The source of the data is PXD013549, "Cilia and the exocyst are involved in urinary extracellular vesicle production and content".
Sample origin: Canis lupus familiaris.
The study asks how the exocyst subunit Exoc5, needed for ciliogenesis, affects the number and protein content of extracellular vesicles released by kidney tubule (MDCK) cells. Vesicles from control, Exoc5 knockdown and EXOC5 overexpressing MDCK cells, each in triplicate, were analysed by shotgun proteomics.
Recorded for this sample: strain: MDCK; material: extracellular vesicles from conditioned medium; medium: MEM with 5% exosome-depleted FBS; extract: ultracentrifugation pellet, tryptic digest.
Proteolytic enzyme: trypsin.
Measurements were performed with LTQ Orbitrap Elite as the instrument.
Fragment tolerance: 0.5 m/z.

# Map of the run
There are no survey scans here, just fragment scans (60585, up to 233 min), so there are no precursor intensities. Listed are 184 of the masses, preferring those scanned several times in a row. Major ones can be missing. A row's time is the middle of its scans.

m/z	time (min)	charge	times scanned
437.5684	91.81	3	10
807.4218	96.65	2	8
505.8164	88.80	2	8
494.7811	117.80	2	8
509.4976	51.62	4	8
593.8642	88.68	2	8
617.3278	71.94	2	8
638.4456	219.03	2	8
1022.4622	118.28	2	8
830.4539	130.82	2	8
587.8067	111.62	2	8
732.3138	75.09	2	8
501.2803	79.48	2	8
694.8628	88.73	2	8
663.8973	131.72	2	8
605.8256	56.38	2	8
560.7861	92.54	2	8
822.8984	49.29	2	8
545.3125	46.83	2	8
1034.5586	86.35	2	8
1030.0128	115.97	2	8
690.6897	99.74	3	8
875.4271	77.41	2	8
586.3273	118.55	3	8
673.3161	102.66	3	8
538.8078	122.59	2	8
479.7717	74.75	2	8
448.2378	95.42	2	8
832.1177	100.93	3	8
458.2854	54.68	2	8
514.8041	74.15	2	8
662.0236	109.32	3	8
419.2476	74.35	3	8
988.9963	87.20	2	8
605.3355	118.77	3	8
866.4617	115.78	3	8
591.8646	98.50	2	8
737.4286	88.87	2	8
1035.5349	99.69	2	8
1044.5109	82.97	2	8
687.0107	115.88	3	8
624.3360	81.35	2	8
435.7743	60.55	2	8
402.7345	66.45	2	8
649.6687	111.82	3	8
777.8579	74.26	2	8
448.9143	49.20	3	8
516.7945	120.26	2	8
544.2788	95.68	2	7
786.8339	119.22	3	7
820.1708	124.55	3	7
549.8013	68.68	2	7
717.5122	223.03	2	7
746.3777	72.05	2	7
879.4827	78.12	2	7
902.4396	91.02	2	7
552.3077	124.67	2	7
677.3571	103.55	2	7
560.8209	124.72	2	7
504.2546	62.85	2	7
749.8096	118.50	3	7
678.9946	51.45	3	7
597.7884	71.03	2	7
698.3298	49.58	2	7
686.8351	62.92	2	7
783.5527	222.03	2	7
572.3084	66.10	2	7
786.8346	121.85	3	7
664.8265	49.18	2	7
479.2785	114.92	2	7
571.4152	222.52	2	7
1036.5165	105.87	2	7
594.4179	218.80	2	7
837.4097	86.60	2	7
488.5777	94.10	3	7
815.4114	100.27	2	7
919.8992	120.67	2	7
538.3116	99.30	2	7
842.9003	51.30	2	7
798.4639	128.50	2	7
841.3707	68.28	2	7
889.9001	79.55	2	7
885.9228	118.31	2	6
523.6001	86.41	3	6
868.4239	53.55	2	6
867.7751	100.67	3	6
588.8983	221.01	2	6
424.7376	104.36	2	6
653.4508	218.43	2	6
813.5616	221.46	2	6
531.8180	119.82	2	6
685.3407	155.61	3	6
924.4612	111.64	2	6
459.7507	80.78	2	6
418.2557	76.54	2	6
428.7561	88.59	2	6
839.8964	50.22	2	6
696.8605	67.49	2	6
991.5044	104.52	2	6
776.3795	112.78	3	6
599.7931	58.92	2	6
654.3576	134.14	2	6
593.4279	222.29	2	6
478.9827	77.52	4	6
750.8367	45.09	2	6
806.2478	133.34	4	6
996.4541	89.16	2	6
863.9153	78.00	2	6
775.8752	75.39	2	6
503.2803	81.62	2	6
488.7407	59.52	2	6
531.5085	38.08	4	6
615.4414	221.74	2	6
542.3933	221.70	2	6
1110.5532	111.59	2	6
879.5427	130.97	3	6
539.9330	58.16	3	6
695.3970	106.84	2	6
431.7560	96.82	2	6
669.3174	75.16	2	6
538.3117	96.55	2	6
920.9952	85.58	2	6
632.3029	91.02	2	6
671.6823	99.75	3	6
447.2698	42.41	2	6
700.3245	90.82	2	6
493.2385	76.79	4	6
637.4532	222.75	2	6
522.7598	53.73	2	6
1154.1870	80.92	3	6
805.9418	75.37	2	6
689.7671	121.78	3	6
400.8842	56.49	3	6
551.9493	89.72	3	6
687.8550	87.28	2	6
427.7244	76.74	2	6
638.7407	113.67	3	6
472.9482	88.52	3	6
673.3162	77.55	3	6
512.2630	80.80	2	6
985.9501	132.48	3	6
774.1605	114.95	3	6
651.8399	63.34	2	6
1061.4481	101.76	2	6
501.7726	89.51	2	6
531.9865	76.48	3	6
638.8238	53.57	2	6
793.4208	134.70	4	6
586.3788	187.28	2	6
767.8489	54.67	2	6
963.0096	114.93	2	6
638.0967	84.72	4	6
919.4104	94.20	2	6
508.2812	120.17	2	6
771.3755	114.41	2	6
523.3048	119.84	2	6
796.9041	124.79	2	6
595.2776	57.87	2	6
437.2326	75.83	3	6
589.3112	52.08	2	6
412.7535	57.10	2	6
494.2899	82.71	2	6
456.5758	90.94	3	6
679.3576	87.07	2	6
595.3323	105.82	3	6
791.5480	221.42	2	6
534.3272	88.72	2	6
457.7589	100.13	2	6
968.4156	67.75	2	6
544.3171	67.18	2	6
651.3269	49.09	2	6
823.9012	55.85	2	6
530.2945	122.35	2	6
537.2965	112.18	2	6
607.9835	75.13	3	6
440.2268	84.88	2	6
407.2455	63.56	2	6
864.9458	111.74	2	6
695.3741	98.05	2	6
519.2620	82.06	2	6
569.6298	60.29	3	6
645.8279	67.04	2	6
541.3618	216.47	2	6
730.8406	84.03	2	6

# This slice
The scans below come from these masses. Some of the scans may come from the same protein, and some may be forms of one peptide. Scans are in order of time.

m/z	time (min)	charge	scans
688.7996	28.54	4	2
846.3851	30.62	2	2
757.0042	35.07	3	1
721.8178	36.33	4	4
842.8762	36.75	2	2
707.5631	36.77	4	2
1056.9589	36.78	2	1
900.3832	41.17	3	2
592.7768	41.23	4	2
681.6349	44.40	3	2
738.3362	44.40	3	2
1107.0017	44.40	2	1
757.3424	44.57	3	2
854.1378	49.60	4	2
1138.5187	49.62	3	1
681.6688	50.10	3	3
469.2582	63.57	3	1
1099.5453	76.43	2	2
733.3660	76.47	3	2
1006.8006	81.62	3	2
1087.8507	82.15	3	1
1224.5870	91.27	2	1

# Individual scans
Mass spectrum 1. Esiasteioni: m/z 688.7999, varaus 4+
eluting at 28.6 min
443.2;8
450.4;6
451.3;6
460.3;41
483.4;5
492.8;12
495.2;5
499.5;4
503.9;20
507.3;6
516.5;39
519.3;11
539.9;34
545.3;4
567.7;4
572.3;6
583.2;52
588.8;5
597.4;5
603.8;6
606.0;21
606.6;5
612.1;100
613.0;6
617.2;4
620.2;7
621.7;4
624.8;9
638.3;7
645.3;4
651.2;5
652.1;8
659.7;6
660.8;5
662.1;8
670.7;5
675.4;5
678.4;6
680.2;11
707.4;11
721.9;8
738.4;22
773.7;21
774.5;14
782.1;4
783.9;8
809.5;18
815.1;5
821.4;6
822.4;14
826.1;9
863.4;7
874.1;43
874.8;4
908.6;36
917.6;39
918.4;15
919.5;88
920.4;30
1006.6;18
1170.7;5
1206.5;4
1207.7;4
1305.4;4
Peaks accounted for: 443.2 -> b5, 492.8 -> b14+++, 503.9 -> y9++, 516.5 -> b15+++, 519.3 -> y4, 539.9 -> b16+++, 572.3 -> b6, 583.2 -> b17+++, 603.8 -> y11++, 612.1 -> b18+++, 624.8 -> b12++, 707.4 -> y6, 738.4 -> b14++, 773.7 -> b15++, 809.5 -> b16++, 822.4 -> y7, 874.1 -> b17++, 908.6 -> b18-H2O++, 917.6 -> b18++, 919.5 -> y8, 920.4 -> y8 iso1, 1006.6 -> y9, 1206.5 -> y11
Interpretation: RGGGDEESGEHHQVAAESPDSTDEQK
Chance of being right: 0.99
Protein: A kinase-anchoring proteins AKAP-5 and AKAP-12 calmodulin (CaM)-binding domain-containing protein (A0A8C0MW20)

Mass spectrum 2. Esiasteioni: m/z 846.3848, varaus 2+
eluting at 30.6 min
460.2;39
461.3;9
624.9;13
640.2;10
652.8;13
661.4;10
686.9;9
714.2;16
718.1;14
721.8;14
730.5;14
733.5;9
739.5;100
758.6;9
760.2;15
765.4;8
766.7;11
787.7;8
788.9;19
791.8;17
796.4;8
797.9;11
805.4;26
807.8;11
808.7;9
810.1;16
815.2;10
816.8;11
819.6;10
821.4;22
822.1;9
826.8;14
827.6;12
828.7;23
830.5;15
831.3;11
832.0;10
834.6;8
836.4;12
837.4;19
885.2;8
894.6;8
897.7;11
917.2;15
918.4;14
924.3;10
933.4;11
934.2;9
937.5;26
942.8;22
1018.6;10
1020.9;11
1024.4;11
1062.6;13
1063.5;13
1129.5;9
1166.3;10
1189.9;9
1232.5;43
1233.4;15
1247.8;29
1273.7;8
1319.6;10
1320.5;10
Peaks accounted for: 460.2 -> y4, 461.3 -> y4 iso1, 739.5 -> y13++, 805.4 -> y7, 837.4 -> precursor-H2O++, 933.4 -> y8, 1062.6 -> y9, 1232.5 -> b11, 1233.4 -> b11 iso1, 1247.8 -> y11, 1319.6 -> b12, 1320.5 -> b12 iso1
Interpretation: VDTEGQEKTEDSPEK
Chance of being right: 0.99
Protein: A kinase-anchoring proteins AKAP-5 and AKAP-12 calmodulin (CaM)-binding domain-containing protein (A0A8C0MW20)

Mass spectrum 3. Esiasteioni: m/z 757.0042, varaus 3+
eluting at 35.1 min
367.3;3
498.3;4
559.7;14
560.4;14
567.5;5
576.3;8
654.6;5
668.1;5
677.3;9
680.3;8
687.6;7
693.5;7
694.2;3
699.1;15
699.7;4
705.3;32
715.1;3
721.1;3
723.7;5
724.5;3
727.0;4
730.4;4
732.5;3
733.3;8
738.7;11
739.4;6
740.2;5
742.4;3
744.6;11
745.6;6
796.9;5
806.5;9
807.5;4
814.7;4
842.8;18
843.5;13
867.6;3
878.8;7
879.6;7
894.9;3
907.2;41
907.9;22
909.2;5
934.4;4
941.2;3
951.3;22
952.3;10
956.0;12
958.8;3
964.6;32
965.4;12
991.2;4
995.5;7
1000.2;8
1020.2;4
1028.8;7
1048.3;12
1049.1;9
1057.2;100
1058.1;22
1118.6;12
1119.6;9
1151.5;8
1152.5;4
Peaks accounted for: 576.3 -> y6, 677.3 -> y7, 705.3 -> y22+++, 796.9 -> b17++, 806.5 -> y8, 807.5 -> y8 iso1, 842.8 -> y16++, 907.2 -> y18++, 934.4 -> y9, 964.6 -> y19++, 1000.2 -> y20++, 1057.2 -> y22++, 1118.6 -> y11, 1119.6 -> y11 iso1, 1151.5 -> b13, 1152.5 -> b13 iso1
Interpretation: GVGGADGAGDHQEPSQETGEATAK
Chance of being right: 0.99
Protein: A kinase-anchoring proteins AKAP-5 and AKAP-12 calmodulin (CaM)-binding domain-containing protein (A0A8C0MW20)

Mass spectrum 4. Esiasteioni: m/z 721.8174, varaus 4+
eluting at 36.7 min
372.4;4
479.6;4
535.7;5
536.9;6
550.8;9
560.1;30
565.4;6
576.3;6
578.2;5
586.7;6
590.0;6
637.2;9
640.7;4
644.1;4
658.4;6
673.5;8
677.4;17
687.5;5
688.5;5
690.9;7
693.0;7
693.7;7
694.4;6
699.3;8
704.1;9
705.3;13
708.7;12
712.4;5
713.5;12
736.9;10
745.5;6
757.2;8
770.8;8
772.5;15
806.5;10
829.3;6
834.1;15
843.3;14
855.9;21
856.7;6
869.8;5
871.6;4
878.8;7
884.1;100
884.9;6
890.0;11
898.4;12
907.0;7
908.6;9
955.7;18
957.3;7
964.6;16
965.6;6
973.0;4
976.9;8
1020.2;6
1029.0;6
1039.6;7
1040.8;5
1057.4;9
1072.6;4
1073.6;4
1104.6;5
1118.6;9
Peaks accounted for: 372.4 -> y4-H2O, 560.1 -> y11++, 565.4 -> b12++, 576.3 -> y6, 677.4 -> y7, 705.3 -> y22+++, 736.9 -> b22+++, 772.5 -> b7, 806.5 -> y8, 834.1 -> y16-H2O++, 843.3 -> y16++, 884.1 -> b18++, 890.0 -> b27+++, 907.0 -> y18++, 955.7 -> y19-H2O++, 964.6 -> y19++, 1057.4 -> y22++, 1072.6 -> b11, 1104.6 -> b22++, 1118.6 -> y11
Interpretation: [+57.0215]-KDEGEGVGGADGAGDHQEPSQETGEATAK
Chance of being right: 0.25
Could also be: K[+57.0215]DEGEGVGGADGAGDHQEPSQETGEATAK (0.15); KD[+57.0215]EGEGVGGADGAGDHQEPSQETGEATAK (0.10); KDEGE[+57.0215]GVGGADGAGDHQEPSQETGEATAK (0.05)
Protein: A kinase-anchoring proteins AKAP-5 and AKAP-12 calmodulin (CaM)-binding domain-containing protein (A0A8C0MW20), if the peptide is right

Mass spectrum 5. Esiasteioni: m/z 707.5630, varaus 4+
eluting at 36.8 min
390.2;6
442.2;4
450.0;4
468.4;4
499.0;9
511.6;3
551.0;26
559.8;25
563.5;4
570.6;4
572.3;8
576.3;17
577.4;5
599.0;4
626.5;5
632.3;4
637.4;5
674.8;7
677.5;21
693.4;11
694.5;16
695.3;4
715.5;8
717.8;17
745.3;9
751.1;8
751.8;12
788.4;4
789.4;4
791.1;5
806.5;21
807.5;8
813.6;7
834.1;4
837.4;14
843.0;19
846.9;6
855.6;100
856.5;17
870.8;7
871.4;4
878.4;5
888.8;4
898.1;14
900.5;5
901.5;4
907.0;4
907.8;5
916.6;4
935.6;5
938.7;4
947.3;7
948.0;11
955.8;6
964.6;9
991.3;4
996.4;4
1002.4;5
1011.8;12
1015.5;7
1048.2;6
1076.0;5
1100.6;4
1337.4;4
Compared with scan 3, the neutral mass is about 558.23 Da heavier. The peaks in common include that scan's y6, y7, y8, y16++, y18++ and y19++. Moved by the same mass, divided by the ion's charge: that scan's b17++ to 1076.0 (b22++ here).
Peaks accounted for: 390.2 -> y4, 576.3 -> y6, 577.4 -> y6 iso1, 677.5 -> y7, 715.5 -> b7, 717.8 -> b22+++ or b16-H2O++, 791.1 -> b17++, 806.5 -> y8, 807.5 -> y8 iso1, 837.4 -> b26+++, 843.0 -> y16++, 855.6 -> b18++, 878.4 -> y17++, 898.1 -> y18-H2O++, 900.5 -> b10, 907.0 -> y18++, 916.6 -> y9-H2O, 964.6 -> y19++, 1011.8 -> b21++, 1015.5 -> b11, 1076.0 -> b22++, 1100.6 -> y11-H2O
Interpretation: KDEGEGVGGADGAGDHQEPSQETGEATAK
Chance of being right: 0.99
Protein: A kinase-anchoring proteins AKAP-5 and AKAP-12 calmodulin (CaM)-binding domain-containing protein (A0A8C0MW20)

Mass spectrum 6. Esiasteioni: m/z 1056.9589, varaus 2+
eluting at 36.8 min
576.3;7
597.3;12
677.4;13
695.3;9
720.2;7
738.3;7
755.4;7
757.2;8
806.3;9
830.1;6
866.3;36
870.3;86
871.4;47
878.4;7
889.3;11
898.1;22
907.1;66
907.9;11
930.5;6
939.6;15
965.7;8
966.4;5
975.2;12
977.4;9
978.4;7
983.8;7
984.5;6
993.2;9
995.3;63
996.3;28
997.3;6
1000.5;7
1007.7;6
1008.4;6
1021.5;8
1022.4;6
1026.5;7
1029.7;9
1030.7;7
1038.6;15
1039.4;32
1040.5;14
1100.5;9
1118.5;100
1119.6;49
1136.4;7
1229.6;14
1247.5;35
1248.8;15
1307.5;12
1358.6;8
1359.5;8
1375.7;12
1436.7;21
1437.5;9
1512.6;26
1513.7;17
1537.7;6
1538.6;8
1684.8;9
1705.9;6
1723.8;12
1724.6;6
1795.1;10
Relative to scan 3, the neutral mass is about 156.09 Da lighter. The peaks in common include scan 3's y6, y7, y8, y11 and y18++. Shifted by that mass: that scan's b13 to 995.3 (b11 here).
Peaks accounted for: 576.3 -> y6, 677.4 -> y7, 720.2 -> b9-H2O, 738.3 -> b9, 757.2 -> y14++, 806.3 -> y8, 866.3 -> b10, 878.4 -> y17++, 898.1 -> y18-H2O++ or b19++, 907.1 -> y18++, 977.4 -> b11-H2O, 995.3 -> b11, 996.3 -> b11 iso1, 1021.5 -> y10, 1022.4 -> y10 iso1, 1100.5 -> y11-H2O, 1118.5 -> y11, 1119.6 -> y11 iso1, 1229.6 -> y12-H2O, 1247.5 -> y12, 1307.5 -> b14, 1358.6 -> y13-NH3, 1375.7 -> y13, 1436.7 -> b15, 1437.5 -> b15 iso1, 1512.6 -> y14, 1513.7 -> y14 iso1, 1537.7 -> b16, 1684.8 -> y16, 1723.8 -> b18, 1724.6 -> b18 iso1
Interpretation: GGADGAGDHQEPSQETGEATAK
Chance of being right: 0.99
Protein: A kinase-anchoring proteins AKAP-5 and AKAP-12 calmodulin (CaM)-binding domain-containing protein (A0A8C0MW20)

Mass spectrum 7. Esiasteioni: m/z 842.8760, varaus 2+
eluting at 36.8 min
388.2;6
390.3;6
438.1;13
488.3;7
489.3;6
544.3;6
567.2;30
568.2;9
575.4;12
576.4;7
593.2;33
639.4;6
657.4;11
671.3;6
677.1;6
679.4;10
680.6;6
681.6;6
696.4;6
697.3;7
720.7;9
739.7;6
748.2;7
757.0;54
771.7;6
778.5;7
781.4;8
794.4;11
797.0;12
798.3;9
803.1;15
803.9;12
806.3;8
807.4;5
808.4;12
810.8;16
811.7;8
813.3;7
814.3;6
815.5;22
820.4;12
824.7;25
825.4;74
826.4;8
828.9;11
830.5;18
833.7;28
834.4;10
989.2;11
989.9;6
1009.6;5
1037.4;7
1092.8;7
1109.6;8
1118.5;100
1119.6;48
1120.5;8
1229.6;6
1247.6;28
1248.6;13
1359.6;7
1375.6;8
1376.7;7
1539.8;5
Compared with scan 6, this peptide measures about 428.17 Da lighter. The peaks in common include that scan's y8, y11, y12, y13 and y14++. Moved by the same mass: that scan's b10 to 438.1 (b4 here), b11 to 567.2 (b5 here), b16 to 1109.6 (b10 here).
Peaks accounted for: 390.3 -> y4, 438.1 -> b4, 567.2 -> b5, 568.2 -> b5 iso1, 679.4 -> y13-H2O++, 757.0 -> y14++, 806.3 -> y8, 833.7 -> precursor-H2O++, 1109.6 -> b10, 1118.5 -> y11, 1119.6 -> y11 iso1, 1229.6 -> y12-H2O, 1247.6 -> y12, 1248.6 -> y12 iso1, 1375.6 -> y13, 1376.7 -> y13 iso1
Interpretation: GDHQEPSQETGEATAK
Chance of being right: 0.99
Protein: A kinase-anchoring proteins AKAP-5 and AKAP-12 calmodulin (CaM)-binding domain-containing protein (A0A8C0MW20)

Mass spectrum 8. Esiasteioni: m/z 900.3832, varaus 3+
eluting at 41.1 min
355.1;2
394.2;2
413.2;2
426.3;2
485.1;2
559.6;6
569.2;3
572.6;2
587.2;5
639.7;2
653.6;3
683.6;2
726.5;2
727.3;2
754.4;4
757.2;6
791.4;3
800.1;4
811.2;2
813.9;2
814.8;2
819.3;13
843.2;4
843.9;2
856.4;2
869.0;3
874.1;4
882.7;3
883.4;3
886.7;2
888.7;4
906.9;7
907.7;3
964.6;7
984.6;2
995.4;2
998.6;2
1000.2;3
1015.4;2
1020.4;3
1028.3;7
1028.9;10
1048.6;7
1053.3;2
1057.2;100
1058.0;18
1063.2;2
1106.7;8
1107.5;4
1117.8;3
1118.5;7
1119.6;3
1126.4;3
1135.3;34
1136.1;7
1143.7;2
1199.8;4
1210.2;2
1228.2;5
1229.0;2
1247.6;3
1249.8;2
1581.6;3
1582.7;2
Relative to scan 5, this peptide measures about 128.10 Da lighter. Recurring here: that scan's y16++, y18++ and y19++. Shifted by that mass, divided by the ion's charge: scan 5's b7 to 587.2 (b6 here), b18++ to 791.4 (b17++ here).
Peaks accounted for: 413.2 -> b4-H2O, 569.2 -> b6-H2O, 587.2 -> b6, 754.4 -> b9-H2O, 791.4 -> b17++, 800.1 -> y25+++, 819.3 -> y26+++, 843.2 -> y16++, 883.4 -> b19++, 906.9 -> y18++, 964.6 -> y19++, 1000.2 -> y20++, 1015.4 -> b12, 1028.9 -> y21++, 1057.2 -> y22++, 1106.7 -> y23++, 1118.5 -> y11, 1119.6 -> y11 iso1, 1135.3 -> y24++, 1199.8 -> y25++, 1228.2 -> y26++, 1247.6 -> y12, 1581.6 -> b17, 1582.7 -> b17 iso1
Interpretation: DEGEGVGGADGAGDHQEPSQETGEATAK
Chance of being right: 0.99
Protein: A kinase-anchoring proteins AKAP-5 and AKAP-12 calmodulin (CaM)-binding domain-containing protein (A0A8C0MW20)

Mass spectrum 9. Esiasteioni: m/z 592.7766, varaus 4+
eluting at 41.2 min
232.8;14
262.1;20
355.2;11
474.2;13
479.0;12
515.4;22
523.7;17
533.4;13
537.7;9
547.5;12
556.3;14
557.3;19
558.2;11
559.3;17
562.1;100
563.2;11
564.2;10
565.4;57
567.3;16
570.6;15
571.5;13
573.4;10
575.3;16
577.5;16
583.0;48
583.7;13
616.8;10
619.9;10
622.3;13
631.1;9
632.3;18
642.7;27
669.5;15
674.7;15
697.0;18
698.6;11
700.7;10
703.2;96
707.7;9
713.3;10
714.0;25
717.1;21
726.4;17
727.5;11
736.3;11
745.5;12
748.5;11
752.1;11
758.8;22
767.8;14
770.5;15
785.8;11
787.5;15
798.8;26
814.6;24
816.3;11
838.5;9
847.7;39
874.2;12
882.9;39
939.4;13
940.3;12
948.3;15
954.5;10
Peaks accounted for: 262.1 -> y2, 474.2 -> y4, 565.4 -> y16+++ or y10++, 698.6 -> b13++, 703.2 -> b20+++, 770.5 -> y14++, 798.8 -> y15++, 847.7 -> y16++ or b16++, 882.9 -> y17++, 948.3 -> b18++
Interpretation: TKDVC[+57.0215]APGGDHTRPSDLSPDDK
Chance of being right: 0.90
Protein: A kinase-anchoring proteins AKAP-5 and AKAP-12 calmodulin (CaM)-binding domain-containing protein (A0A8C0MW20)

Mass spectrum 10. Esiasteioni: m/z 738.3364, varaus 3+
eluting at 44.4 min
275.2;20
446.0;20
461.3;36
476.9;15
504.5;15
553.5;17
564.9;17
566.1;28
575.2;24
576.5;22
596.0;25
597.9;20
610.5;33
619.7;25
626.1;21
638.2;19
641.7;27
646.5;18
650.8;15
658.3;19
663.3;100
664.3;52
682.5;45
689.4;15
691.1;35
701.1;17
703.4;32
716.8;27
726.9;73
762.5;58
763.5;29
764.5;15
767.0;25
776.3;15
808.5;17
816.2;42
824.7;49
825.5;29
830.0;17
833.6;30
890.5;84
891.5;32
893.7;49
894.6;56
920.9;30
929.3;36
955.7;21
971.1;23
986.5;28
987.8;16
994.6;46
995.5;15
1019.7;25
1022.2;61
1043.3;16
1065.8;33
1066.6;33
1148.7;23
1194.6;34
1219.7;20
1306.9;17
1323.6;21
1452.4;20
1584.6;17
Peaks accounted for: 275.2 -> y2, 446.0 -> y9++, 461.3 -> y4, 566.1 -> y11-H2O++, 575.2 -> y11++, 576.5 -> y5, 597.9 -> b12++, 610.5 -> y12++, 646.5 -> y6-NH3, 658.3 -> y19+++, 663.3 -> y6, 664.3 -> y6 iso1, 691.1 -> b14++, 703.4 -> y14++, 762.5 -> y7, 763.5 -> y7 iso1, 767.0 -> b16-H2O++, 776.3 -> b16++, 808.5 -> b8, 824.7 -> y16++, 833.6 -> y8, 890.5 -> y9, 891.5 -> y9 iso1, 893.7 -> y17++, 929.3 -> y18++, 986.5 -> y19++, 994.6 -> b10, 995.5 -> b10 iso1, 1019.7 -> y10, 1022.2 -> y20++, 1065.8 -> b11, 1148.7 -> y11, 1194.6 -> b12, 1219.7 -> y12, 1323.6 -> b13
Interpretation: GIADAHQDGEAEEGAVSDGEKK
Chance of being right: 0.99
Protein: A kinase-anchoring proteins AKAP-5 and AKAP-12 calmodulin (CaM)-binding domain-containing protein (A0A8C0MW20)

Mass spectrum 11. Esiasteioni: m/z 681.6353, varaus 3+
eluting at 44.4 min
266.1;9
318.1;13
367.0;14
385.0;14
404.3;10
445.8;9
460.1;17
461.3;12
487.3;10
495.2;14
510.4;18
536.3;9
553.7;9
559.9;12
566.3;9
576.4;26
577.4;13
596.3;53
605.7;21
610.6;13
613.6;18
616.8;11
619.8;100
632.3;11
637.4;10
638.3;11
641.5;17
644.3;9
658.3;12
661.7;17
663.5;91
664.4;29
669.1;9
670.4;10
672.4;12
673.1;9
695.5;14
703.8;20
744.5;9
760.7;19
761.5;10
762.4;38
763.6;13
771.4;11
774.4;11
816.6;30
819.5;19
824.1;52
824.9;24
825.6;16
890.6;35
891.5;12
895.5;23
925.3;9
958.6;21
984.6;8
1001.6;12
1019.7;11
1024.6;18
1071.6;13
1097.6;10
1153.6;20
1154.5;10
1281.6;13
Compared with scan 10, the neutral mass is about 170.10 Da lighter. Recurring here: that scan's y5, y6, y7, y9, y10, y12++, y14++ and y16++. Shifted by that mass: scan 10's b8 to 638.3 (b6 here), b11 to 895.5 (b9 here), b12 to 1024.6 (b10 here), b13 to 1153.6 (b11 here).
Peaks accounted for: 404.3 -> y3, 510.4 -> y10++, 576.4 -> y5, 596.3 -> y17+++, 610.6 -> y12++, 619.8 -> y18+++, 638.3 -> b6, 641.5 -> b13++, 663.5 -> y6, 664.4 -> y6 iso1, 703.8 -> y14++, 744.5 -> y7-H2O, 762.4 -> y7, 763.6 -> y7 iso1, 824.9 -> y16++, 890.6 -> y9, 891.5 -> y9 iso1, 895.5 -> b9, 1001.6 -> y10-H2O, 1019.7 -> y10, 1024.6 -> b10, 1153.6 -> b11, 1154.5 -> b11 iso1, 1281.6 -> b13
Interpretation: ADAHQDGEAEEGAVSDGEKK
Chance of being right: 0.99
Protein: A kinase-anchoring proteins AKAP-5 and AKAP-12 calmodulin (CaM)-binding domain-containing protein (A0A8C0MW20)

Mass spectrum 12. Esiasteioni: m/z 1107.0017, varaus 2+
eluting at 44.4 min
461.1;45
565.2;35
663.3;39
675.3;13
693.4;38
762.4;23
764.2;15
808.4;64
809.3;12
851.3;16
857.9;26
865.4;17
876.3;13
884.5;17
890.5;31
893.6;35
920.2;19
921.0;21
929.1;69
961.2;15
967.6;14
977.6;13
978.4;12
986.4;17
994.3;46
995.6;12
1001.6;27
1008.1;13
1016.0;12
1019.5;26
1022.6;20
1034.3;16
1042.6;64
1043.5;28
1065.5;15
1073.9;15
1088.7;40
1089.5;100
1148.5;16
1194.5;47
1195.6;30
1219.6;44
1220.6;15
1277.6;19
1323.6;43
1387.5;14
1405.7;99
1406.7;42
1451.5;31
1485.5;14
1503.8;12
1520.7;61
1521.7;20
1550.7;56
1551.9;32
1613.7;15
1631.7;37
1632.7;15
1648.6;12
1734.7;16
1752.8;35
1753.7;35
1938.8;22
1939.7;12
Same neutral mass as scan 10, at another charge and at about the same time. The peaks in common include scan 10's y7, y9, y10, y11, y12, y17++, y18++ and y19++.
Peaks accounted for: 461.1 -> y4, 565.2 -> b6, 663.3 -> y6, 675.3 -> b7-H2O or y13++, 693.4 -> b7, 762.4 -> y7, 808.4 -> b8, 809.3 -> b8 iso1, 865.4 -> b9, 884.5 -> y17-H2O++, 890.5 -> y9, 893.6 -> y17++, 920.2 -> y18-H2O++, 929.1 -> y18++, 977.6 -> b10-NH3 or y19-H2O++, 986.4 -> y19++, 994.3 -> b10, 1001.6 -> y10-H2O, 1019.5 -> y10, 1034.3 -> b21++, 1065.5 -> b11, 1148.5 -> y11, 1194.5 -> b12, 1195.6 -> b12 iso1, 1219.6 -> y12, 1220.6 -> y12 iso1, 1323.6 -> b13, 1405.7 -> y14, 1406.7 -> y14 iso1, 1451.5 -> b15, 1503.8 -> y15-NH3, 1520.7 -> y15, 1521.7 -> y15 iso1, 1550.7 -> b16, 1551.9 -> b16 iso1, 1631.7 -> y16-NH3, 1632.7 -> y16-NH3 iso1, 1734.7 -> b18-H2O, 1752.8 -> b18, 1753.7 -> b18 iso1, 1938.8 -> b20, 1939.7 -> b20 iso1
Interpretation: GIADAHQDGEAEEGAVSDGEKK
Chance of being right: 0.99
Protein: A kinase-anchoring proteins AKAP-5 and AKAP-12 calmodulin (CaM)-binding domain-containing protein (A0A8C0MW20)

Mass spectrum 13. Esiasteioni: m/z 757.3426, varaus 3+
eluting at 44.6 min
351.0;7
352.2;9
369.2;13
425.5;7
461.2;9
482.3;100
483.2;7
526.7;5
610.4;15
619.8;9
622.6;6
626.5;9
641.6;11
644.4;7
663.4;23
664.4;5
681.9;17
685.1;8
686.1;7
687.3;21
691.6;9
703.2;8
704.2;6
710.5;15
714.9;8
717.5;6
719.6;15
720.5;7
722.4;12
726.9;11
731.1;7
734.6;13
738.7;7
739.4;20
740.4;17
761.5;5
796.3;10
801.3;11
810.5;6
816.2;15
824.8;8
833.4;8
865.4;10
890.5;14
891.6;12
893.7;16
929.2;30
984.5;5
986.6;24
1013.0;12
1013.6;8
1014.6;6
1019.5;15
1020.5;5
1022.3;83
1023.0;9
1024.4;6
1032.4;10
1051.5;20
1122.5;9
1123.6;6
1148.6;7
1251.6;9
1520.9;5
Against scan 12, the neutral mass is about 57.02 Da heavier. Recurring here: scan 12's y6, y9, y10, y11, y15, y17++, y18++ and y19++. Shifted by that mass: that scan's b6 to 622.6, b8 to 865.4, b10 to 1051.5, b11 to 1122.5, b12 to 1251.6.
Peaks accounted for: 461.2 -> y4, 610.4 -> y12++, 619.8 -> y18+++, 622.6 -> b6, 626.5 -> b12++, 663.4 -> y6, 664.4 -> y6 iso1, 681.9 -> y20+++ or b13-H2O++, 710.5 -> b14-H2O++, 719.6 -> b14++ or y21+++, 722.4 -> a7, 824.8 -> y16++, 833.4 -> y8, 865.4 -> b8, 890.5 -> y9, 893.7 -> y17++, 929.2 -> y18++, 986.6 -> y19++, 1013.0 -> y20-H2O++, 1019.5 -> y10, 1020.5 -> y10 iso1, 1022.3 -> y20++, 1051.5 -> b10, 1122.5 -> b11, 1123.6 -> b11 iso1, 1148.6 -> y11, 1251.6 -> b12, 1520.9 -> y15
Interpretation: [+57.0215]-GIADAHQDGEAEEGAVSDGEKK
Chance of being right: 0.65
Protein: A kinase-anchoring proteins AKAP-5 and AKAP-12 calmodulin (CaM)-binding domain-containing protein (A0A8C0MW20), if the peptide is right

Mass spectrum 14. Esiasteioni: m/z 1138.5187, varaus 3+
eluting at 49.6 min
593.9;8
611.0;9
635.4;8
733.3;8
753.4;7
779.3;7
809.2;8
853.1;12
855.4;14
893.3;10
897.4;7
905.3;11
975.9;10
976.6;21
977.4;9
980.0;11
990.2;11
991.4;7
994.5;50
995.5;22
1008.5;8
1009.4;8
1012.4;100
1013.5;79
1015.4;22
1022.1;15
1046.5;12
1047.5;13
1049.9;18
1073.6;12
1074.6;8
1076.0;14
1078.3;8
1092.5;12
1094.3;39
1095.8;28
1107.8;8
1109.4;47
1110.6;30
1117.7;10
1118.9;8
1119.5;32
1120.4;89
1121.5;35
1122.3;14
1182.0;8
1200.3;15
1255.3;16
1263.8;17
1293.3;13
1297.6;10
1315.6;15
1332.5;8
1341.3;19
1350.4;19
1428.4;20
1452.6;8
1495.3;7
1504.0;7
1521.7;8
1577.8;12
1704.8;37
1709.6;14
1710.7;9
Relative to scan 5, the neutral mass is about 586.31 Da heavier. Recurring here: scan 5's b11, b18++ and b22++. Moved by the same mass: scan 5's y4 to 976.6 (y9 here), y7 to 1263.8 (y12 here).
Peaks accounted for: 733.3 -> y6, 853.1 -> y16++, 855.4 -> b18++, 905.3 -> y8, 976.6 -> y9, 977.4 -> y9 iso1, 1009.4 -> b31+++, 1015.4 -> b11, 1049.9 -> y19++, 1076.0 -> b22++, 1107.8 -> y20++, 1117.7 -> b23-H2O++, 1200.3 -> y23++ or b14, 1255.3 -> b26++, 1263.8 -> y12, 1293.3 -> y25++, 1315.6 -> b15, 1341.3 -> b28++ or y27-H2O++, 1350.4 -> y27++, 1428.4 -> y29++, 1452.6 -> b16, 1504.0 -> b31-H2O++, 1521.7 -> y31++, 1577.8 -> b32++, 1704.8 -> y16, 1709.6 -> b18, 1710.7 -> b18 iso1
Interpretation: KDEGEGVGGADGAGDHQEPSQETGEATAKESELK
Chance of being right: 0.90
Protein: A kinase-anchoring proteins AKAP-5 and AKAP-12 calmodulin (CaM)-binding domain-containing protein (A0A8C0MW20)

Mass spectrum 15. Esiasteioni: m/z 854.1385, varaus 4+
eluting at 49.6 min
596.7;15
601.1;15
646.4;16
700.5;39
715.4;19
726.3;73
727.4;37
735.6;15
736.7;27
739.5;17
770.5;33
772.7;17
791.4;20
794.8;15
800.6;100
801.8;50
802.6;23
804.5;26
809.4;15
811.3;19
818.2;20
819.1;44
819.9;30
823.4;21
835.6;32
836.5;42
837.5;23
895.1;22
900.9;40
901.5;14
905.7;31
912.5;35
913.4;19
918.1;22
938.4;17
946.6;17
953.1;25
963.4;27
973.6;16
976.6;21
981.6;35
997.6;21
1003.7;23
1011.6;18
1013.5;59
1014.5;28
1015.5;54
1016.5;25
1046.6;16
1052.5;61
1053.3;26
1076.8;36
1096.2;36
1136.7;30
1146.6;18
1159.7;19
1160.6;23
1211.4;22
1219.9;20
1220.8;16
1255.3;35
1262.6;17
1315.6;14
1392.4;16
The same neutral mass as scan 14, in a different charge state and at about the same time. Shared peaks include scan 14's b11, b15, b26++, y8 and y9.
Peaks accounted for: 601.1 -> b14++, 700.5 -> y19+++, 715.4 -> b7, 770.5 -> b24+++, 800.6 -> y23+++, 804.5 -> y7, 900.9 -> y27+++, 905.7 -> y8, 976.6 -> y9, 981.6 -> y18++, 997.6 -> b11-H2O, 1011.6 -> b21++, 1015.5 -> b11, 1016.5 -> b11 iso1, 1052.5 -> b32+++, 1096.2 -> y33+++, 1219.9 -> b25++, 1255.3 -> b26++, 1315.6 -> b15
Interpretation: KDEGEGVGGADGAGDHQEPSQETGEATAKESELK
Chance of being right: 0.90
Protein: A kinase-anchoring proteins AKAP-5 and AKAP-12 calmodulin (CaM)-binding domain-containing protein (A0A8C0MW20)

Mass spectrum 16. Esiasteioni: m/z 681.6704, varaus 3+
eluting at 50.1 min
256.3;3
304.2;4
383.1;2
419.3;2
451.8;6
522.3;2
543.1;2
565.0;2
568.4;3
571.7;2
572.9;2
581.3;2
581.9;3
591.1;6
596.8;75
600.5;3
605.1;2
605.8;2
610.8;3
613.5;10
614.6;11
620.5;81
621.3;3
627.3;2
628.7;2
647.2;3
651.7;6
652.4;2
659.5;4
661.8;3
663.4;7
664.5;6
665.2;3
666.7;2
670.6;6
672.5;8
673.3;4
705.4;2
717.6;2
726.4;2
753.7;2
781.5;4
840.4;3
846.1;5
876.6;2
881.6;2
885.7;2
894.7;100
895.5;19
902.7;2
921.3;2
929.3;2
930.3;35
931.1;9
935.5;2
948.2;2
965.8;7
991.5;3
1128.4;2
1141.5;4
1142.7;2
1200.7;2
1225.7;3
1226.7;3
Peaks accounted for: 256.3 -> b3, 451.8 -> y9++, 596.8 -> y17+++, 613.5 -> y12++, 614.6 -> y18-H2O+++, 663.4 -> b7-H2O, 670.6 -> b13++, 781.5 -> y15++, 846.1 -> y16++, 894.7 -> y17++, 930.3 -> y18++, 1141.5 -> b11, 1142.7 -> b11 iso1, 1225.7 -> y12
Interpretation: LAAPEQAHPPEPTDSANAAR
Chance of being right: 0.99
Protein: A kinase-anchoring proteins AKAP-5 and AKAP-12 calmodulin (CaM)-binding domain-containing protein (A0A8C0MW20)

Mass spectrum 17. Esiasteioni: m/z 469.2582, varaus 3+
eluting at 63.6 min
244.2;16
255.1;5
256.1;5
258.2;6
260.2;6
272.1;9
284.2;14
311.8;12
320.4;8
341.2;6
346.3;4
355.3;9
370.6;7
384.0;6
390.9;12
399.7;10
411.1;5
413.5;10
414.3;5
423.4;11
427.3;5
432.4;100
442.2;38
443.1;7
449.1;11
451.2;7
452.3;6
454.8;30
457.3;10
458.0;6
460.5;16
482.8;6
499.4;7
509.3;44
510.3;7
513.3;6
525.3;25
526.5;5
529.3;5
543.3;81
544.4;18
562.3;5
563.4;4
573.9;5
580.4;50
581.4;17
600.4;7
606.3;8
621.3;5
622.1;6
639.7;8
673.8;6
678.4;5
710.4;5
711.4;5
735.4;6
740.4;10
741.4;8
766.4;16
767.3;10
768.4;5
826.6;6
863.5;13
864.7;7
Peaks accounted for: 272.1 -> b5++, 311.8 -> b6-H2O++, 355.3 -> y9+++, 423.4 -> y7-H2O++, 432.4 -> y7++, 442.2 -> b4, 443.1 -> b4 iso1, 449.1 -> b8++, 482.8 -> y8++, 509.3 -> y4, 510.3 -> y4 iso1, 525.3 -> b5-H2O, 526.5 -> b5-H2O iso1, 543.3 -> b5, 544.4 -> b5 iso1, 562.3 -> y5-H2O, 580.4 -> y5, 581.4 -> y5 iso1, 766.4 -> y6, 863.5 -> y7
Interpretation: REGVTPWASFKK
Chance of being right: 0.90
Protein: A kinase-anchoring proteins AKAP-5 and AKAP-12 calmodulin (CaM)-binding domain-containing protein (A0A8C0MW20)

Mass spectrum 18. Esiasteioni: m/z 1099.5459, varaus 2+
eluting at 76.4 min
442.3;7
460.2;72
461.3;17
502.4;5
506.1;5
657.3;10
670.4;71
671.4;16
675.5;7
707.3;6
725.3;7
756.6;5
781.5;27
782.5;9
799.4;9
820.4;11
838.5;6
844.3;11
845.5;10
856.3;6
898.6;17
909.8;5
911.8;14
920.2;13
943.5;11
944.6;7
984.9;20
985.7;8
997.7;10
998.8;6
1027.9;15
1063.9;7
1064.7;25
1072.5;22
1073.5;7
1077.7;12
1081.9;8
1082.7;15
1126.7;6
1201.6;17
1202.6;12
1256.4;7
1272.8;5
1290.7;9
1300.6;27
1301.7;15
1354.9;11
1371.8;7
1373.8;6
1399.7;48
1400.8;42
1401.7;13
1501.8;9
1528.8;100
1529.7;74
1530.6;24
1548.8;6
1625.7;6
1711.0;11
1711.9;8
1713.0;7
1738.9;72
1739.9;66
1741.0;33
Peaks accounted for: 442.3 -> y4-H2O, 460.2 -> y4, 461.3 -> y4 iso1, 670.4 -> y6, 671.4 -> y6 iso1, 781.5 -> y7-H2O, 782.5 -> y7-H2O iso1, 799.4 -> y7, 844.3 -> b7, 856.3 -> y15++, 898.6 -> y8, 920.2 -> y16++, 943.5 -> b8, 944.6 -> b8 iso1, 997.7 -> y9, 998.8 -> y9 iso1, 1072.5 -> b9, 1073.5 -> b9 iso1, 1126.7 -> y10, 1201.6 -> b10, 1202.6 -> b10 iso1, 1300.6 -> b11, 1301.7 -> b11 iso1, 1354.9 -> y12, 1371.8 -> a12, 1399.7 -> b12, 1400.8 -> b12 iso1, 1528.8 -> b13, 1529.7 -> b13 iso1, 1711.0 -> y15, 1711.9 -> y15 iso1, 1738.9 -> b15, 1739.9 -> b15 iso1
Interpretation: TEEQRAEVEEVVEPLPSEK
Chance of being right: 0.99
Protein: A kinase-anchoring proteins AKAP-5 and AKAP-12 calmodulin (CaM)-binding domain-containing protein (A0A8C0MW20)

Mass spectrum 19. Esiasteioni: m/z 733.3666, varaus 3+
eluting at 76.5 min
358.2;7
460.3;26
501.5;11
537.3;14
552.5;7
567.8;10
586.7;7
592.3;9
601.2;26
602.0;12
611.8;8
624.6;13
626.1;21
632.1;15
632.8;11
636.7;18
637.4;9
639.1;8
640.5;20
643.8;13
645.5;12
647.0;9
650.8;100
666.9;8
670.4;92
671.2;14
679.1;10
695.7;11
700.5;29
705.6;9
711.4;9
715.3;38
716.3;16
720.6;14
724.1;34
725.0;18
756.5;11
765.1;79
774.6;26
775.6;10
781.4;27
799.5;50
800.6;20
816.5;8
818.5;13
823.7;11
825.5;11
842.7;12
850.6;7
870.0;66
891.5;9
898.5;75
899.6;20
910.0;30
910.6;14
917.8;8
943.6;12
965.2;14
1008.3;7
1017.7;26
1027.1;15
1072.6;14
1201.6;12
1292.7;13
The same neutral mass as scan 18, at another charge and at about the same time. The peaks in common include scan 18's b8, b9, b10, y4, y6, y7 and y8.
Peaks accounted for: 358.2 -> b6++, 460.3 -> y4, 592.3 -> b10-H2O++, 601.2 -> b10++, 650.8 -> b11++, 670.4 -> y6, 700.5 -> b12++, 715.3 -> b6, 716.3 -> b6 iso1, 765.1 -> b13++, 799.5 -> y7, 800.6 -> y7 iso1, 816.5 -> a7, 870.0 -> b15++, 898.5 -> y8, 899.6 -> y8 iso1, 943.6 -> b8, 1017.7 -> b18-H2O++, 1072.6 -> b9, 1201.6 -> b10
Interpretation: TEEQRAEVEEVVEPLPSEK
Chance of being right: 0.99
Protein: A kinase-anchoring proteins AKAP-5 and AKAP-12 calmodulin (CaM)-binding domain-containing protein (A0A8C0MW20)

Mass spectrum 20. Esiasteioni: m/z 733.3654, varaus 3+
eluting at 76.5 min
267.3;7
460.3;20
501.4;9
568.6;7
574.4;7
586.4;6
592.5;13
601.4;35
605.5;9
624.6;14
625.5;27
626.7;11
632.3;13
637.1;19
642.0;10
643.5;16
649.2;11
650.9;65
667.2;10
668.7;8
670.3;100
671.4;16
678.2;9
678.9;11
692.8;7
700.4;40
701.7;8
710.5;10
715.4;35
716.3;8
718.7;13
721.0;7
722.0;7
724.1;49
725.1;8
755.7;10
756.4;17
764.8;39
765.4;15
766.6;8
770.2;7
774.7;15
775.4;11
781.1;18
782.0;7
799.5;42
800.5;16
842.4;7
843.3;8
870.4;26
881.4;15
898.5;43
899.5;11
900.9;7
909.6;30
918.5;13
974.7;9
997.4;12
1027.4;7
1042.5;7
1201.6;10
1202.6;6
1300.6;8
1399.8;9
The same neutral mass as scan 18, at another charge and at about the same time. Shared peaks include that scan's b10, b11, b12, y4, y6, y7 and y8.
Peaks accounted for: 460.3 -> y4, 592.5 -> b10-H2O++, 601.4 -> b10++, 642.0 -> b11-H2O++, 650.9 -> b11++, 670.3 -> y6, 671.4 -> y6 iso1, 678.2 -> y12++, 700.4 -> b12++, 715.4 -> b6, 716.3 -> b6 iso1, 764.8 -> b13++, 799.5 -> y7, 800.5 -> y7 iso1, 870.4 -> b15++, 898.5 -> y8, 899.5 -> y8 iso1, 909.6 -> b16-H2O++, 918.5 -> b16++, 1201.6 -> b10, 1202.6 -> b10 iso1, 1300.6 -> b11, 1399.8 -> b12
Interpretation: TEEQRAEVEEVVEPLPSEK
Chance of being right: 0.90
Protein: A kinase-anchoring proteins AKAP-5 and AKAP-12 calmodulin (CaM)-binding domain-containing protein (A0A8C0MW20)

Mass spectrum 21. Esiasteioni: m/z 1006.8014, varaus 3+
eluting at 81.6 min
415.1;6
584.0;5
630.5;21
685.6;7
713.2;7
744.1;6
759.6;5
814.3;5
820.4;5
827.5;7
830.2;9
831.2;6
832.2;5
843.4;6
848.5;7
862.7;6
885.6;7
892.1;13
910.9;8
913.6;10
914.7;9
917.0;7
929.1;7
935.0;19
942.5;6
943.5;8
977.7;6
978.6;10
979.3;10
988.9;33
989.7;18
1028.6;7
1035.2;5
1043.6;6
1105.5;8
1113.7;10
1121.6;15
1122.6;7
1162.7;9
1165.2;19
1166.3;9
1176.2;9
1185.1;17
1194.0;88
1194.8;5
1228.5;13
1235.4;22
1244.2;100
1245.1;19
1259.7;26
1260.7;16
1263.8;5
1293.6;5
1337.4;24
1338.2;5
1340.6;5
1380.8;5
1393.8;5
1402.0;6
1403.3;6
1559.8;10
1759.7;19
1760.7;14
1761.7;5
Peaks accounted for: 415.1 -> b4-H2O, 630.5 -> y11++, 830.2 -> y24+++, 848.5 -> y7, 892.1 -> y26+++, 910.9 -> y17++, 935.0 -> y27+++, 977.7 -> y8, 979.3 -> y18++, 1043.6 -> y19++, 1105.5 -> y9, 1121.6 -> y21++, 1162.7 -> y10, 1165.2 -> y22++, 1194.0 -> b24++ or y23++, 1235.4 -> y24-H2O++, 1244.2 -> y24++, 1259.7 -> y11, 1260.7 -> y11 iso1, 1293.6 -> y25++, 1337.4 -> y26++, 1402.0 -> y27++, 1559.8 -> b16, 1759.7 -> b18, 1760.7 -> b18 iso1
Interpretation: SEESVTGSGVEHSASDAEPGKEESWVSIK
Chance of being right: 0.99
Protein: A kinase-anchoring proteins AKAP-5 and AKAP-12 calmodulin (CaM)-binding domain-containing protein (A0A8C0MW20)

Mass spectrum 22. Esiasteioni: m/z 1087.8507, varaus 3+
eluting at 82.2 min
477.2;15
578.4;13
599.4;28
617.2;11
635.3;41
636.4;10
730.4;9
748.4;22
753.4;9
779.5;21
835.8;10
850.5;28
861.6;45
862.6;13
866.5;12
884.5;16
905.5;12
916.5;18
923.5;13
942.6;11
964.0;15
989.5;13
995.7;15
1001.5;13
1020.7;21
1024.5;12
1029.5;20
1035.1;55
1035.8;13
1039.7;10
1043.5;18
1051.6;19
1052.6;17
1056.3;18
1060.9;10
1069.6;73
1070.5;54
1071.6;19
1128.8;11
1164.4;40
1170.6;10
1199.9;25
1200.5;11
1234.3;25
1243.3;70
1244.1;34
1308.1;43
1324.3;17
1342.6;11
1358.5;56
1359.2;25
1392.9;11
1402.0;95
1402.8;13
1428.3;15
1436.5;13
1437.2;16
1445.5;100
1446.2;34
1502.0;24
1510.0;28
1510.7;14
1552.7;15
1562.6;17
Peaks accounted for: 599.4 -> y5, 835.8 -> y15++, 861.6 -> b17++, 989.5 -> b20++, 1020.7 -> y18++, 1035.1 -> y29+++, 1128.8 -> y20++, 1164.4 -> y21++, 1170.6 -> y10, 1199.9 -> y22++, 1243.3 -> y23++, 1308.1 -> y24++, 1358.5 -> y25++, 1402.0 -> y26++, 1445.5 -> y27++ or b28++, 1502.0 -> y28++, 1510.0 -> b29++, 1552.7 -> y29++
Interpretation: SATLSSTESAASELQEEAKGNGEEQKPEEPK
Chance of being right: 0.99
Protein: A kinase-anchoring proteins AKAP-5 and AKAP-12 calmodulin (CaM)-binding domain-containing protein (A0A8C0MW20)

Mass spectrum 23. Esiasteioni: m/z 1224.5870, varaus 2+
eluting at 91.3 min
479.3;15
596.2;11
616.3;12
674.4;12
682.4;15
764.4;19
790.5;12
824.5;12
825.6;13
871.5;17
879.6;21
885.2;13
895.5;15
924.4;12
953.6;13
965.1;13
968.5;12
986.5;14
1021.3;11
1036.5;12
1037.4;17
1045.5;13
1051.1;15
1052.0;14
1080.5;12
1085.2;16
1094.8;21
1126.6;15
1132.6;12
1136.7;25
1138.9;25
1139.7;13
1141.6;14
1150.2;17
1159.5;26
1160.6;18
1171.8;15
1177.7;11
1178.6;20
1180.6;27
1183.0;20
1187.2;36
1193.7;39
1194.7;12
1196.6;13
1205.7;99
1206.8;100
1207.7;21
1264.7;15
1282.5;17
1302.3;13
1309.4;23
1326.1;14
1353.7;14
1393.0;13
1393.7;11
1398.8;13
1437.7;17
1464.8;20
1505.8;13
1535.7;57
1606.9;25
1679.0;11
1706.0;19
Peaks accounted for: 764.4 -> y7, 824.5 -> b9-H2O, 879.6 -> y8, 895.5 -> b10-H2O, 953.6 -> y20++, 1136.7 -> y11, 1193.7 -> y12, 1194.7 -> y12 iso1, 1264.7 -> y13, 1393.7 -> y14, 1464.8 -> y15, 1535.7 -> y16, 1606.9 -> y17, 1706.0 -> y18
Interpretation: EAAEAATVVAAAEAGAGEDAHSQPPK
Chance of being right: 0.90
Protein: Synaptic vesicle membrane protein VAT-1 homolog (VAT1, A0A8C0LX65)

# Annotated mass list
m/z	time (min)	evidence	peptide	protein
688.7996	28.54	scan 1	RGGGDEESGEHHQVAAESPDSTDEQK	A kinase-anchoring proteins AKAP-5 and AKAP-12 calmodulin (CaM)-binding domain-containing protein (A0A8C0MW20)
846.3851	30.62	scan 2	VDTEGQEKTEDSPEK	A kinase-anchoring proteins AKAP-5 and AKAP-12 calmodulin (CaM)-binding domain-containing protein (A0A8C0MW20)
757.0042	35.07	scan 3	GVGGADGAGDHQEPSQETGEATAK	A kinase-anchoring proteins AKAP-5 and AKAP-12 calmodulin (CaM)-binding domain-containing protein (A0A8C0MW20)
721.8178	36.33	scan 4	[+57.0215]-KDEGEGVGGADGAGDHQEPSQETGEATAK (only a guess)	A kinase-anchoring proteins AKAP-5 and AKAP-12 calmodulin (CaM)-binding domain-containing protein (A0A8C0MW20), if the peptide is right
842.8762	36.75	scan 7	GDHQEPSQETGEATAK	A kinase-anchoring proteins AKAP-5 and AKAP-12 calmodulin (CaM)-binding domain-containing protein (A0A8C0MW20)
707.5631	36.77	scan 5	KDEGEGVGGADGAGDHQEPSQETGEATAK	A kinase-anchoring proteins AKAP-5 and AKAP-12 calmodulin (CaM)-binding domain-containing protein (A0A8C0MW20)
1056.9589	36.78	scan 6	GGADGAGDHQEPSQETGEATAK	A kinase-anchoring proteins AKAP-5 and AKAP-12 calmodulin (CaM)-binding domain-containing protein (A0A8C0MW20)
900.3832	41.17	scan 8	DEGEGVGGADGAGDHQEPSQETGEATAK	A kinase-anchoring proteins AKAP-5 and AKAP-12 calmodulin (CaM)-binding domain-containing protein (A0A8C0MW20)
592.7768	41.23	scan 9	TKDVC[+57.0215]APGGDHTRPSDLSPDDK	A kinase-anchoring proteins AKAP-5 and AKAP-12 calmodulin (CaM)-binding domain-containing protein (A0A8C0MW20)
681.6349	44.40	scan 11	ADAHQDGEAEEGAVSDGEKK	A kinase-anchoring proteins AKAP-5 and AKAP-12 calmodulin (CaM)-binding domain-containing protein (A0A8C0MW20)
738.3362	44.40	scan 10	GIADAHQDGEAEEGAVSDGEKK	A kinase-anchoring proteins AKAP-5 and AKAP-12 calmodulin (CaM)-binding domain-containing protein (A0A8C0MW20)
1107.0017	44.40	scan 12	GIADAHQDGEAEEGAVSDGEKK	A kinase-anchoring proteins AKAP-5 and AKAP-12 calmodulin (CaM)-binding domain-containing protein (A0A8C0MW20)
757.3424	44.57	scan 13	[+57.0215]-GIADAHQDGEAEEGAVSDGEKK (uncertain)	A kinase-anchoring proteins AKAP-5 and AKAP-12 calmodulin (CaM)-binding domain-containing protein (A0A8C0MW20), if the peptide is right
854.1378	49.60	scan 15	KDEGEGVGGADGAGDHQEPSQETGEATAKESELK	A kinase-anchoring proteins AKAP-5 and AKAP-12 calmodulin (CaM)-binding domain-containing protein (A0A8C0MW20)
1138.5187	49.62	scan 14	KDEGEGVGGADGAGDHQEPSQETGEATAKESELK	A kinase-anchoring proteins AKAP-5 and AKAP-12 calmodulin (CaM)-binding domain-containing protein (A0A8C0MW20)
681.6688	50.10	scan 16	LAAPEQAHPPEPTDSANAAR	A kinase-anchoring proteins AKAP-5 and AKAP-12 calmodulin (CaM)-binding domain-containing protein (A0A8C0MW20)
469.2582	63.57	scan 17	REGVTPWASFKK	A kinase-anchoring proteins AKAP-5 and AKAP-12 calmodulin (CaM)-binding domain-containing protein (A0A8C0MW20)
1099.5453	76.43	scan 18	TEEQRAEVEEVVEPLPSEK	A kinase-anchoring proteins AKAP-5 and AKAP-12 calmodulin (CaM)-binding domain-containing protein (A0A8C0MW20)
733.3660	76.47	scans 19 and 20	TEEQRAEVEEVVEPLPSEK	A kinase-anchoring proteins AKAP-5 and AKAP-12 calmodulin (CaM)-binding domain-containing protein (A0A8C0MW20)
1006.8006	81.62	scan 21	SEESVTGSGVEHSASDAEPGKEESWVSIK	A kinase-anchoring proteins AKAP-5 and AKAP-12 calmodulin (CaM)-binding domain-containing protein (A0A8C0MW20)
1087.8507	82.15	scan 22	SATLSSTESAASELQEEAKGNGEEQKPEEPK	A kinase-anchoring proteins AKAP-5 and AKAP-12 calmodulin (CaM)-binding domain-containing protein (A0A8C0MW20)
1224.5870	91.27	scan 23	EAAEAATVVAAAEAGAGEDAHSQPPK	VAT1

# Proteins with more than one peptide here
- Scans 1, 2, 3, 5, 6, 7, 8, 9, 10, 11, 12, 14, 15, 16, 17, 18, 19, 20, 21 and 22: 16 peptides of A kinase-anchoring proteins AKAP-5 and AKAP-12 calmodulin (CaM)-binding domain-containing protein (A0A8C0MW20). These scans cover residues 189-222, 323-357, 407-425, 437-458, 508-533, 553-586, 611-641 and 751-779 of its 1760 residues. Scans 4 and 13 may belong here too.